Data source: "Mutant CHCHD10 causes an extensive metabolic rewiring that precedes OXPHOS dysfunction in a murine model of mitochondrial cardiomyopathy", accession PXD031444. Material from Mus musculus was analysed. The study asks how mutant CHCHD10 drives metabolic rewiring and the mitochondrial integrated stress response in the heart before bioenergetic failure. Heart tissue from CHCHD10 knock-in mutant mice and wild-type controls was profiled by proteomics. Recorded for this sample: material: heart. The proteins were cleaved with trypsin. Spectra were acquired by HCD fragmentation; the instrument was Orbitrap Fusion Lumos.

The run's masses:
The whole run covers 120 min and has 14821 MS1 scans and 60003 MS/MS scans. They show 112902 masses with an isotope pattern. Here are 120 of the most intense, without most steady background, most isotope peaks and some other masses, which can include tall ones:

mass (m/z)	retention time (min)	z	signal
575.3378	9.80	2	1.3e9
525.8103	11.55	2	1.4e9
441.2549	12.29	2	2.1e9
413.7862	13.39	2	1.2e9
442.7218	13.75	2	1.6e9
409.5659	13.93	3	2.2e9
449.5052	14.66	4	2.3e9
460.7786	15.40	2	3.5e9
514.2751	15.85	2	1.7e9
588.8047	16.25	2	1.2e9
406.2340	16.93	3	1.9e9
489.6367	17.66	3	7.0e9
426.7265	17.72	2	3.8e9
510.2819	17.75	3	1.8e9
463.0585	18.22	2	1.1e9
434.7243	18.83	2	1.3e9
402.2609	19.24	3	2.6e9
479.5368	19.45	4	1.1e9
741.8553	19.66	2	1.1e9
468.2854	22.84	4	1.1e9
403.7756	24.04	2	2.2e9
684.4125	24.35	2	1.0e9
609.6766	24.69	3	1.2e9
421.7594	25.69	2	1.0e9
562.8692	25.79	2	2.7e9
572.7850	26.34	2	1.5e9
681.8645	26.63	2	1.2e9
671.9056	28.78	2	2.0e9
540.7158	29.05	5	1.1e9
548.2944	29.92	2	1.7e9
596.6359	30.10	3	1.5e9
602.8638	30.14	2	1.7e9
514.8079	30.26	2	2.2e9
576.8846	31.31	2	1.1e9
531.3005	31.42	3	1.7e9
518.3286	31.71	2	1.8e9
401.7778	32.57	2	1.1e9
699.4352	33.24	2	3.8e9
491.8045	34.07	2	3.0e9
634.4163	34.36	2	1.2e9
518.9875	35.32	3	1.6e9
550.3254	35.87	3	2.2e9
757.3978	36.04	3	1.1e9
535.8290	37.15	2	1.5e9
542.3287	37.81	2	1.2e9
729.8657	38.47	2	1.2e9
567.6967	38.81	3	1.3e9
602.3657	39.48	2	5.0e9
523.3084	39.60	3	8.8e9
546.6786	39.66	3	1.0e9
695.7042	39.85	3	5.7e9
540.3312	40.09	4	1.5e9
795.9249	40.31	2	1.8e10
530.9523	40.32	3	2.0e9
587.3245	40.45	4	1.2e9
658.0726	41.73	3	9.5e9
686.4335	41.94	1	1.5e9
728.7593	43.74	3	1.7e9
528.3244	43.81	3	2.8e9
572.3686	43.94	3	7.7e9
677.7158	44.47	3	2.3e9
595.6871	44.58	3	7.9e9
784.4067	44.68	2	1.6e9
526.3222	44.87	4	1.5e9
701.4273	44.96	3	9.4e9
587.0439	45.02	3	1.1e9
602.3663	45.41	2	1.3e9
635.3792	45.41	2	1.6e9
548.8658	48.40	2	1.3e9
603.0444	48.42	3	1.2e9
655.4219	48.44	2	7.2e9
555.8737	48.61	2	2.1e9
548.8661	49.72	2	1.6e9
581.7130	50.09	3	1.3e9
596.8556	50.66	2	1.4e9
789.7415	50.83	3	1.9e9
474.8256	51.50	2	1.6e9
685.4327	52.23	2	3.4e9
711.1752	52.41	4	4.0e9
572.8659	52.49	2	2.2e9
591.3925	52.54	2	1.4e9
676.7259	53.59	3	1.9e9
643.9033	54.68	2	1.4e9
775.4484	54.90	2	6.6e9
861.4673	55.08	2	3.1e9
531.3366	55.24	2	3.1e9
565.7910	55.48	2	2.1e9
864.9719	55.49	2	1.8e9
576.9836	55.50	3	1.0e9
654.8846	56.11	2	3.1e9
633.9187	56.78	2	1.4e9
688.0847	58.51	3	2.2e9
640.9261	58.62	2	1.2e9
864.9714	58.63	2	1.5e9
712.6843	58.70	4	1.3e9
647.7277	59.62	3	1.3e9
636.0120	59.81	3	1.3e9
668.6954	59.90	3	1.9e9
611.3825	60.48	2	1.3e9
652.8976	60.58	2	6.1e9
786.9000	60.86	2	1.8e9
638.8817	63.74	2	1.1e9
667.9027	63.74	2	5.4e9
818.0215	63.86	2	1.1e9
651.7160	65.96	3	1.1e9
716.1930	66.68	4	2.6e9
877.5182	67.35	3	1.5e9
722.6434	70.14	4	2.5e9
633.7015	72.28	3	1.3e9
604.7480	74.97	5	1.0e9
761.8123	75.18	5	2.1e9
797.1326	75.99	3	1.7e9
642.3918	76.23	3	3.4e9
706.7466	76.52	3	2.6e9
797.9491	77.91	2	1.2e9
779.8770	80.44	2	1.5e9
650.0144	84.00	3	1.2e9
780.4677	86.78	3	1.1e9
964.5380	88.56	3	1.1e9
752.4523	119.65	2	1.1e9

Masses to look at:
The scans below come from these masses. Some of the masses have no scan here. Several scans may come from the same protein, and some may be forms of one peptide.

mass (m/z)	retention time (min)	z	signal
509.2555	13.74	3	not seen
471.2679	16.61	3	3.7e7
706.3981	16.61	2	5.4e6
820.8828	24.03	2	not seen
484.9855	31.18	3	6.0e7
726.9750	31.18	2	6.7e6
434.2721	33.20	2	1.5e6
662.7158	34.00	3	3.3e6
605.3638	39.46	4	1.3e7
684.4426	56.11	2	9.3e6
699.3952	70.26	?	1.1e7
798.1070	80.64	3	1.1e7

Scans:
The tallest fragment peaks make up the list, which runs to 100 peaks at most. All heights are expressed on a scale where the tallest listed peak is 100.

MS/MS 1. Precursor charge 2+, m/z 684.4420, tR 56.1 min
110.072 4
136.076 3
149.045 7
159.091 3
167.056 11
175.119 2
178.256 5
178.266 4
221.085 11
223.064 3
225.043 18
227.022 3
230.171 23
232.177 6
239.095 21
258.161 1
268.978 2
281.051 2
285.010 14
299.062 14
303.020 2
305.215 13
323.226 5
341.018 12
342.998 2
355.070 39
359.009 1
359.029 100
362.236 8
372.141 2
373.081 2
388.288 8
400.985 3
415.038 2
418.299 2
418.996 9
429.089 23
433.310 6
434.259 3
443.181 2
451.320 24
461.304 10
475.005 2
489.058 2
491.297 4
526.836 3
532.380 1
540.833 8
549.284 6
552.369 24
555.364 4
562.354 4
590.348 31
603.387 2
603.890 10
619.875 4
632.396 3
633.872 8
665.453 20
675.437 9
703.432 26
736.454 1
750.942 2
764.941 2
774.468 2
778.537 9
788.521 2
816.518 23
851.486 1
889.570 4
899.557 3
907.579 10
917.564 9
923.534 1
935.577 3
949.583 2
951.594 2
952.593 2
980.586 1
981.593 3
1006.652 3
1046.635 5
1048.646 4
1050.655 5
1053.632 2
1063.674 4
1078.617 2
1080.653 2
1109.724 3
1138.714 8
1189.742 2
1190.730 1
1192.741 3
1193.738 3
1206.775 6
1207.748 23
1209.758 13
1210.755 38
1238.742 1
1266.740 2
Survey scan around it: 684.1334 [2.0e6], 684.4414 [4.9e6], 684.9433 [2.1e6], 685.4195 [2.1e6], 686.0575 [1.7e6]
Likeliest peptide: (tmtpro)-GVEILTK(tmtpro)
Confidence in the match: secure
Other contenders: none
Protein: Methionine aminopeptidase 1D, mitochondrial (Metap1d, Q9CPW9)
Fragment annotation: 451.32 y1 +K(tmtpro); 552.37 y2 +T; 665.45 y3 +L; 778.54 y4 +I; 907.58 y5 +E; 1006.65 y6 +V; 362.24 b1 +(tmtpro)-G; 461.30 b2 +V; 590.35 b3 +E; 703.43 b4 +I; 816.52 b5 +L; 917.56 b6 +T; 889.57 y5-H2O; 899.56 b6-H2O; 433.31 a2; 562.35 a3; 788.52 a5; 675.44 p-H2O++; 305.22 intact tag
Probable second peptide in the scan: (tmtpro)-EDK(tmtpro)VWVYPPEK(tmtpro)K(tmtpro)/4 at m/z 684.41, with 549.28 b2; 981.59 b3; 1080.65 b4; 1109.72 y4; 1206.78 y5; 1266.74 b5

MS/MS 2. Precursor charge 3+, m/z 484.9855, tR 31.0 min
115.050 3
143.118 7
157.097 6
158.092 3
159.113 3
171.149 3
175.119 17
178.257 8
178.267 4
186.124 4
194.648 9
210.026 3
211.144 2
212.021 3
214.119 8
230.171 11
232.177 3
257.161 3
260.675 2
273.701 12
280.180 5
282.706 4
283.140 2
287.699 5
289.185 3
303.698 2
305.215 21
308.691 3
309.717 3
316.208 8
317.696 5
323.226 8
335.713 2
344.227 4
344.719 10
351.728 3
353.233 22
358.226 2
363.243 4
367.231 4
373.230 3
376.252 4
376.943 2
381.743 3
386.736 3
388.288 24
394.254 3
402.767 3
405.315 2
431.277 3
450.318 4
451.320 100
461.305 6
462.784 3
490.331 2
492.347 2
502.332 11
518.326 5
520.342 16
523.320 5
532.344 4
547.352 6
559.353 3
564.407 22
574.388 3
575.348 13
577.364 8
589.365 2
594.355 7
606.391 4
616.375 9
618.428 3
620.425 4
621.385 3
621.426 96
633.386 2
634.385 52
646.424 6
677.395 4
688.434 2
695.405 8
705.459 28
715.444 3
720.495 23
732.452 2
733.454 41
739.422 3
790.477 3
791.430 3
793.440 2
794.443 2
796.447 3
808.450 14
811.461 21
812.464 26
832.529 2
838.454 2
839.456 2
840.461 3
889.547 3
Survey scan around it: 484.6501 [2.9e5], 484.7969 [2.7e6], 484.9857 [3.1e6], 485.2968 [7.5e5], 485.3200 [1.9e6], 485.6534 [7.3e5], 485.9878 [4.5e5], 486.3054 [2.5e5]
Likeliest peptide: SK(tmtpro)GGVVGIK(tmtpro)
Confidence in the match: secure
Other contenders: none
Protein: Fructose-bisphosphate aldolase A (Aldoa, P05064)
Fragment annotation: 451.32 y1 +K(tmtpro); 564.41 y2 +I; 282.71 y2++; 621.43 y3 +G; 720.50 y4 +V; 520.34 b2 +SK(tmtpro); 260.68 b2++; 577.36 b3 +G; 289.19 b3++; 634.39 b4 +G; 317.70 b4++; 733.45 b5 +V; 367.23 b5++; 832.53 b6 +V; 889.55 b7 +G; 502.33 b2-H2O; 559.35 b3-H2O; 280.18 b3-H2O++; 616.38 b4-H2O; 308.69 b4-H2O++; 715.44 b5-H2O; 358.23 b5-H2O++; 492.35 a2; 606.39 a4; 705.46 a5; 115.05 internal GG; 157.10 internal GV; 214.12 internal GGV; 490.33 internal K(tmtpro)G; 547.35 internal K(tmtpro)GG; 646.42 internal K(tmtpro)GGV; 305.22 intact tag

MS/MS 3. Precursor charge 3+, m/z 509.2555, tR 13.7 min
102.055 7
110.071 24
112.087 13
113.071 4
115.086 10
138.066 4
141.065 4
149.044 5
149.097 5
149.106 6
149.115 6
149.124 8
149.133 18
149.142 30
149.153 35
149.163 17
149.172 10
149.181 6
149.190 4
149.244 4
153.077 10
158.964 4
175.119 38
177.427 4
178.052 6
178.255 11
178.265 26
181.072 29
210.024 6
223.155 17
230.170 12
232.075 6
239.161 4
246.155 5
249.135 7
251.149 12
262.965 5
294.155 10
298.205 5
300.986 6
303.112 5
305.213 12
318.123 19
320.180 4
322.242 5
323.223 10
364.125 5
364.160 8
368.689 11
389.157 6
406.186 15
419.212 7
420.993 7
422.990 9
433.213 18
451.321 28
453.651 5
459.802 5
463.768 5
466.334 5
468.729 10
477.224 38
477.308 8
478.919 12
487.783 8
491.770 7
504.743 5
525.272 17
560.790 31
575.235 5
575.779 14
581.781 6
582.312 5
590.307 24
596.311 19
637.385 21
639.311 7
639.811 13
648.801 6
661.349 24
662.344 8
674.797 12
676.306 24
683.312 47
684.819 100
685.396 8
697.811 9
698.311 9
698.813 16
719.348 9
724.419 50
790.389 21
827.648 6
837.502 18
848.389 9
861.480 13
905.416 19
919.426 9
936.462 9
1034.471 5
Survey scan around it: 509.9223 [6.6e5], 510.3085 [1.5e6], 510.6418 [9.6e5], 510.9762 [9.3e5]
Likeliest peptide: (tmtpro)-C(cam)RDEAIAAC(cam)R
Confidence in the match: secure
Other contenders: none
Protein: Methionine aminopeptidase 1D, mitochondrial (Metap1d, Q9CPW9)
Fragment annotation: 175.12 y1 +R; 406.19 y3 +AC(cam); 477.22 y4 +A; 590.31 y5 +I; 661.35 y6 +A; 790.39 y7 +E; 905.42 y8 +D; 368.69 b3++ +(tmtpro)-C(cam)RD; 433.21 b4++ +E; 936.46 b5 +A; 468.73 b5++; 525.27 b6++ +I; 560.79 b7++ +A; 596.31 b8++ +A; 318.12 y2-NH3; 389.16 y3-NH3; 719.35 b3-NH3; 848.39 b4-NH3; 919.43 b5-NH3; 303.11 internal AAC(cam); 102.06 immonium E; 112.09 immonium R-NH3; 305.21 intact tag

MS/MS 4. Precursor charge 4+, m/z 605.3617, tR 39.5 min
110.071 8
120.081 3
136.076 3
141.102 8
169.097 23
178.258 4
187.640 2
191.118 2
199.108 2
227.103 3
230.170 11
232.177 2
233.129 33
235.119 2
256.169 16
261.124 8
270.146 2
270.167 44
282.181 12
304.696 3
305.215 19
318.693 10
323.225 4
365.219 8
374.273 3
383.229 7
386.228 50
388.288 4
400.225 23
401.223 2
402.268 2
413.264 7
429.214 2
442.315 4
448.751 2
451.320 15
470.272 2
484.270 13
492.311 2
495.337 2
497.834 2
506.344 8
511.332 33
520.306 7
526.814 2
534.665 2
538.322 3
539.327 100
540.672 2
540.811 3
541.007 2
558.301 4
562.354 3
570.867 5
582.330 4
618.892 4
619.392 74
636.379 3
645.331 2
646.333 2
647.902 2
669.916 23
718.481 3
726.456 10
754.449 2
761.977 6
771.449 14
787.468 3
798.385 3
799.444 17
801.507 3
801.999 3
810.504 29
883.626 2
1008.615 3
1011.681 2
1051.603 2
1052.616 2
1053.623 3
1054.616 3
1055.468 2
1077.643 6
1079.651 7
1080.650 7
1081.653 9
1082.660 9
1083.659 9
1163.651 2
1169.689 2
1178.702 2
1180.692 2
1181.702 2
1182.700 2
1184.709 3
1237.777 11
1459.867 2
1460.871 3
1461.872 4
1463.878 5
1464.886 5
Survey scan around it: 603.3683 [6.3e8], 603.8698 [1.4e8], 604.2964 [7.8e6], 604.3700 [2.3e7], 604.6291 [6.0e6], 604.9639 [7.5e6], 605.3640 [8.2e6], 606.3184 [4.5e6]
Likeliest peptide: (tmtpro)-PHPYPALTPEQK(tmtpro)K(tmtpro)
Confidence in the match: probable
Other contenders: none
Protein: Fructose-bisphosphate aldolase A (Aldoa, P05064)
Fragment annotation: 451.32 y1 +K(tmtpro); 883.63 y2 +K(tmtpro); 442.32 y2++; 1011.68 y3 +Q; 506.34 y3++; 570.87 y4++ +E; 1237.78 y5 +P; 619.39 y5++; 413.26 y5+++; 669.92 y6++ +T; 726.46 y7++ +L; 761.98 y8++ +A; 810.50 y9++ +P; 540.67 y9+++; 402.27 b1 +(tmtpro)-P; 539.33 b2 +H; 270.17 b2++; 636.38 b3 +P; 318.69 b3++; 799.44 b4 +Y; 400.23 b4++; 448.75 b5++ +P; 484.27 b6++ +A; 540.81 b7++ +L; 497.83 y3-NH3++; 562.35 y4-NH3++; 1163.65 b8-H2O; 582.33 b8-H2O++; 374.27 a1; 511.33 a2; 771.45 a4; 141.10 internal PA-CO; 169.10 internal PA; 199.11 internal TP; 227.10 internal PE; 233.13 internal PY-CO; 235.12 internal HP; 261.12 internal PY; 282.18 internal PAL; 383.23 internal PALT; 429.21 internal PYPA; 787.47 internal PEQK(tmtpro); 110.07 immonium H; 136.08 immonium Y; 305.22 intact tag; 541.01 y9+++ iso1

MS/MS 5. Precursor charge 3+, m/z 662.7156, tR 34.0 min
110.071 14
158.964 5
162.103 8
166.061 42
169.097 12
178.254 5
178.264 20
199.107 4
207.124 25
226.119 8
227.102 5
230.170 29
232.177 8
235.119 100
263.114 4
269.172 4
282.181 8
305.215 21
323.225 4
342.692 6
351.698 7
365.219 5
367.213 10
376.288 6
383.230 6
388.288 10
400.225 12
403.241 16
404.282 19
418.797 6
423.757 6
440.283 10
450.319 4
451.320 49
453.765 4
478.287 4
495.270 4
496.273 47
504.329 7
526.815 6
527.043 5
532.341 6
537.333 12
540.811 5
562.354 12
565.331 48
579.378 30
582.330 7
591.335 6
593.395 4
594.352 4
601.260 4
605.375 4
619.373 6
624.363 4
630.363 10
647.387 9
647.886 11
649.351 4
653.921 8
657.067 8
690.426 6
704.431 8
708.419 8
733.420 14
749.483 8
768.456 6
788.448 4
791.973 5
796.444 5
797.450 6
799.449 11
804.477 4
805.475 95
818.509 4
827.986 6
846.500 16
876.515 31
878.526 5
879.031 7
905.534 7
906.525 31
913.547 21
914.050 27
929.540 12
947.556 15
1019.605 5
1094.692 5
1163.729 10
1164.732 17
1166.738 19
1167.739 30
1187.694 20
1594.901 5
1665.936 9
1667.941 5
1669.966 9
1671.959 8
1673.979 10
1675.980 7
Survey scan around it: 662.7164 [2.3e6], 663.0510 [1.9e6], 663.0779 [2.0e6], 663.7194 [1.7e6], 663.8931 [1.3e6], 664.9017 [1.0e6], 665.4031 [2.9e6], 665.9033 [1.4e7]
Against scan 4, the neutral mass is about 432.29 Da lighter. Recurring here: scan 4's b4, b4++, b7++ and y1. Shifted by that mass, divided by the ion's charge: that scan's y3 to 579.38 (y2 here), y5 to 805.48 (y4 here), y5++ to 403.24 (y4++ here), y6++ to 453.77 (y5++ here), y9++ to 594.35 (y8++ here).
Likeliest peptide: (tmtpro)-PHPYPALTPEQK(tmtpro)
Confidence in the match: secure
Other contenders: none
Protein: Fructose-bisphosphate aldolase A (Aldoa, P05064)
Fragment annotation: 451.32 y1 +K(tmtpro); 579.38 y2 +Q; 708.42 y3 +E; 805.48 y4 +P; 403.24 y4++; 906.53 y5 +T; 453.77 y5++; 1019.61 y6 +L; 1187.69 y8 +PA; 594.35 y8++; 799.45 b4; 400.23 b4++; 540.81 b7++ +PAL; 591.34 b8++ +T; 562.35 y2-NH3; 788.45 y4-NH3; 582.33 b8-H2O++; 282.18 internal PAL; 383.23 internal PALT; 110.07 immonium H; 305.22 intact tag

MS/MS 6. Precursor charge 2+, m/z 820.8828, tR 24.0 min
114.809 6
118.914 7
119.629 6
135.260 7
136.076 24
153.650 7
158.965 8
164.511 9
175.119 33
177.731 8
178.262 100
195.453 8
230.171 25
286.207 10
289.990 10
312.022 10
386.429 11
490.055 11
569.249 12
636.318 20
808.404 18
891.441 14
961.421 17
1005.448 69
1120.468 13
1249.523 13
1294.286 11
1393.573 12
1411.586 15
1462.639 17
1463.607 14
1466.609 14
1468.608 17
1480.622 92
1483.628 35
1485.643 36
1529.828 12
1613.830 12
Likeliest peptide: (tmtpro)-SEDTATYYC(cam)AR
Confidence in the match: probable
Other contenders: none
Protein: Immunoglobulin heavy variable 5-16 (Ighv5-16, A0A0B4J1P4)
Fragment annotation: 175.12 y1 +R; 569.25 y4 +YC(cam)A; 1005.45 y8; 1120.47 y9 +D; 1249.52 y10 +E; 636.32 b3 +(tmtpro)-SED; 808.40 b5 +TA; 891.44 b6-H2O; 136.08 immonium Y

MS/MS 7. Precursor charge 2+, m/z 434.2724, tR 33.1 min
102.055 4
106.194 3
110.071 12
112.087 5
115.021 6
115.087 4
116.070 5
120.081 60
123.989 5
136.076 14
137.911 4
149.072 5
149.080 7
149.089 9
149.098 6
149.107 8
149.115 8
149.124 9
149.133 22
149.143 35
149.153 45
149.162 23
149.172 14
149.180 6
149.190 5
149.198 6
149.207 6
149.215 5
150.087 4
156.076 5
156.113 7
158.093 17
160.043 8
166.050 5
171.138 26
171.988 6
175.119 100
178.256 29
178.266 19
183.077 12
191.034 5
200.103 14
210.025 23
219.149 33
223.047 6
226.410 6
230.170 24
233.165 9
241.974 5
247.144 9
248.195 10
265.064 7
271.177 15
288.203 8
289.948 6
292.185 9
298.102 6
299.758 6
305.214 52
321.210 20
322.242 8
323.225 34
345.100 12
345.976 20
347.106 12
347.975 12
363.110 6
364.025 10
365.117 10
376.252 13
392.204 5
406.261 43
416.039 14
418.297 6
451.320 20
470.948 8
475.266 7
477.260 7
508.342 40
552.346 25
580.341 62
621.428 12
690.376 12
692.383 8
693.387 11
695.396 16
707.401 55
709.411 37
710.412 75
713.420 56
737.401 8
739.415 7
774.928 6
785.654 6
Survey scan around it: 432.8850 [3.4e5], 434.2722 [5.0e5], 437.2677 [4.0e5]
Likeliest peptide: unknown

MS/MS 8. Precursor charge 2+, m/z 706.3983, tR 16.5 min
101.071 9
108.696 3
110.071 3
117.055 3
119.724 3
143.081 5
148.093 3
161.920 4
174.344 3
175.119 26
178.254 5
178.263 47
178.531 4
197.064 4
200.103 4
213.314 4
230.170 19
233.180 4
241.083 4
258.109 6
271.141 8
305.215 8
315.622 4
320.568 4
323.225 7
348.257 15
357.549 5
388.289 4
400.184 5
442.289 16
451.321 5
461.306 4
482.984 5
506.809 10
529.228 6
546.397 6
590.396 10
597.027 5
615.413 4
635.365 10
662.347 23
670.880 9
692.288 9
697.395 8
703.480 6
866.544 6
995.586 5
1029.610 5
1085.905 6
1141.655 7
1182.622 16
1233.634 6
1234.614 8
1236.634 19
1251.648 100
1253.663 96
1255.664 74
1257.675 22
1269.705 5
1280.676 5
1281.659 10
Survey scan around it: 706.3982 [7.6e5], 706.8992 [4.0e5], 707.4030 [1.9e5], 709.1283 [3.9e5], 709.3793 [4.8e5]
Likeliest peptide: AAQEEYIK(tmtpro)R
Confidence in the match: secure
Other contenders: none
Protein: Fructose-bisphosphate aldolase A (Aldoa, P05064)
Fragment annotation: 175.12 y1 +R; 442.29 y4++ +YIK(tmtpro); 506.81 y5++ +E; 1141.66 y6 +E; 1269.71 y7 +Q; 635.37 y7++; 670.88 y8++ +A; 143.08 b2 +AA; 271.14 b3 +Q; 400.18 b4 +E; 529.23 b5 +E; 692.29 b6 +Y; 590.40 y2-NH3; 703.48 y3-NH3; 866.54 y4-NH3; 995.59 y5-NH3; 697.40 p-H2O++; 101.07 immonium Q; 305.22 intact tag

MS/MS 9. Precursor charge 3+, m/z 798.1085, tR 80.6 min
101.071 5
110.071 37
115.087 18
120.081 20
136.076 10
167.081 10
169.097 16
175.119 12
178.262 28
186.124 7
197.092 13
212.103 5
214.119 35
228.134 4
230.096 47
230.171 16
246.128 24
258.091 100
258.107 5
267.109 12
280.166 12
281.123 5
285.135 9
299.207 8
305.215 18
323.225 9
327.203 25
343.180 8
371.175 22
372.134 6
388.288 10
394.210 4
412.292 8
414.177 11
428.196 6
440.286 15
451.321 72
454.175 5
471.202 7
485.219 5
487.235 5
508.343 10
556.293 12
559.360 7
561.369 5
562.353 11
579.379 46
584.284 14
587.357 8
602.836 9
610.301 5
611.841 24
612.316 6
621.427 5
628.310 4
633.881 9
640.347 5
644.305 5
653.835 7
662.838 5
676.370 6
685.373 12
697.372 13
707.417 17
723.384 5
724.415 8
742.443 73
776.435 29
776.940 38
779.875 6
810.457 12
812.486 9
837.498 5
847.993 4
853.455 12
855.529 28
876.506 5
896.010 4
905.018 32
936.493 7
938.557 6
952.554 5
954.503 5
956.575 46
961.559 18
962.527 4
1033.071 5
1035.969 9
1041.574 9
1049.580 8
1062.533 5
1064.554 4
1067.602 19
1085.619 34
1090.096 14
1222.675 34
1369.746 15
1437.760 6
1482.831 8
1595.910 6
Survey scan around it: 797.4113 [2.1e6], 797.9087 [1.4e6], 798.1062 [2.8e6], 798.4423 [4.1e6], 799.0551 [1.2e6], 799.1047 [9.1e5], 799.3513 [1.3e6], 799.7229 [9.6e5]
Likeliest peptide: VNPC(cam)IGGVILFHETLYQK(tmtpro)
Confidence in the match: secure
Other contenders: none
Protein: Fructose-bisphosphate aldolase A (Aldoa, P05064)
Fragment annotation: 451.32 y1 +K(tmtpro); 579.38 y2 +Q; 742.44 y3 +Y; 855.53 y4 +L; 956.58 y5 +T; 1085.62 y6 +E; 1222.68 y7 +H; 611.84 y7++; 1369.75 y8 +F; 685.37 y8++; 1482.83 y9 +L; 1595.91 y10 +I; 847.99 y11++ +V; 876.51 y12++ +G; 905.02 y13++ +G; 961.56 y14++ +I; 1041.57 y15++ +C(cam); 1090.10 y16++ +P; 214.12 b2 +VN; 471.20 b4 +PC(cam); 584.28 b5 +I; 561.37 y2-H2O; 562.35 y2-NH3; 938.56 y5-H2O; 1067.60 y6-H2O; 602.84 y7-H2O++; 676.37 y8-H2O++; 896.01 y13-H2O++; 952.55 y14-H2O++; 197.09 b2-NH3; 454.18 b4-NH3; 186.12 a2; 556.29 a5; 212.10 internal NP; 228.13 internal IGG; 230.10 internal PC(cam)-CO; 258.09 internal PC(cam); 267.11 internal HE; 285.14 internal FH; 327.20 internal IGGV; 371.18 internal PC(cam)I; 372.13 internal NPC(cam); 414.18 internal FHE; 428.20 internal PC(cam)IG; 485.22 internal NPC(cam)I; 101.07 immonium Q; 110.07 immonium H; 120.08 immonium F; 136.08 immonium Y; 305.22 intact tag

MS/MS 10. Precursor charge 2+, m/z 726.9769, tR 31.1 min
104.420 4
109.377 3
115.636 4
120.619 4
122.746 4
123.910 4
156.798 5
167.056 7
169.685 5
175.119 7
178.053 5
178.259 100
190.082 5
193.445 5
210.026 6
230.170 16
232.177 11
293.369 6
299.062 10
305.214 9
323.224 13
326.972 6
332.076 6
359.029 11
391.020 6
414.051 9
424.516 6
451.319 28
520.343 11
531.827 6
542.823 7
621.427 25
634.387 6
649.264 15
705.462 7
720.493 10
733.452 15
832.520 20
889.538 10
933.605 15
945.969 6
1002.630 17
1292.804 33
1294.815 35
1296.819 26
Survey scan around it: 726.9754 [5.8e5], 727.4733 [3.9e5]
Same neutral mass as scan 2, at another charge and at about the same time. The peaks in common include scan 2's b2, b4, b5, b6, b7, y1, y3 and y4.
Likeliest peptide: SK(tmtpro)GGVVGIK(tmtpro)
Confidence in the match: secure
Other contenders: none
Protein: Fructose-bisphosphate aldolase A (Aldoa, P05064)
Fragment annotation: 451.32 y1 +K(tmtpro); 621.43 y3 +GI; 720.49 y4 +V; 933.61 y7 +GGV; 520.34 b2 +SK(tmtpro); 634.39 b4 +GG; 733.45 b5 +V; 832.52 b6 +V; 889.54 b7 +G; 1002.63 b8 +I; 705.46 a5; 305.21 intact tag

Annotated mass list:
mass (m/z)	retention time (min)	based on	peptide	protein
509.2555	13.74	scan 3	(tmtpro)-C(cam)RDEAIAAC(cam)R	Metap1d
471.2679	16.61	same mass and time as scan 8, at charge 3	AAQEEYIK(tmtpro)R	Aldoa
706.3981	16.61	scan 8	AAQEEYIK(tmtpro)R	Aldoa
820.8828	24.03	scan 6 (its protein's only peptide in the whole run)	(tmtpro)-SEDTATYYC(cam)AR	Ighv5-16 (rests on one peptide)
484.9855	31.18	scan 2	SK(tmtpro)GGVVGIK(tmtpro)	Aldoa
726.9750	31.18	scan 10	SK(tmtpro)GGVVGIK(tmtpro)	Aldoa
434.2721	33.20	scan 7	unknown	-
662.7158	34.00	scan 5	(tmtpro)-PHPYPALTPEQK(tmtpro)	Aldoa
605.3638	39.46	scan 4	(tmtpro)-PHPYPALTPEQK(tmtpro)K(tmtpro)	Aldoa
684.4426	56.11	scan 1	(tmtpro)-GVEILTK(tmtpro)	Metap1d
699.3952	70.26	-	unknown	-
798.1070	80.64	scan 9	VNPC(cam)IGGVILFHETLYQK(tmtpro)	Aldoa

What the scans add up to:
- Scans 1 and 3: 2 peptides of Methionine aminopeptidase 1D, mitochondrial (Metap1d, Q9CPW9). These scans cover residues 213-222 and 324-330 of its 335 residues.
- Scans 2, 4, 5, 8, 9 and 10: 5 peptides of Fructose-bisphosphate aldolase A (Aldoa, P05064). These scans cover residues 2-14, 70-87, 100-108 and 323-331 of its 364 residues.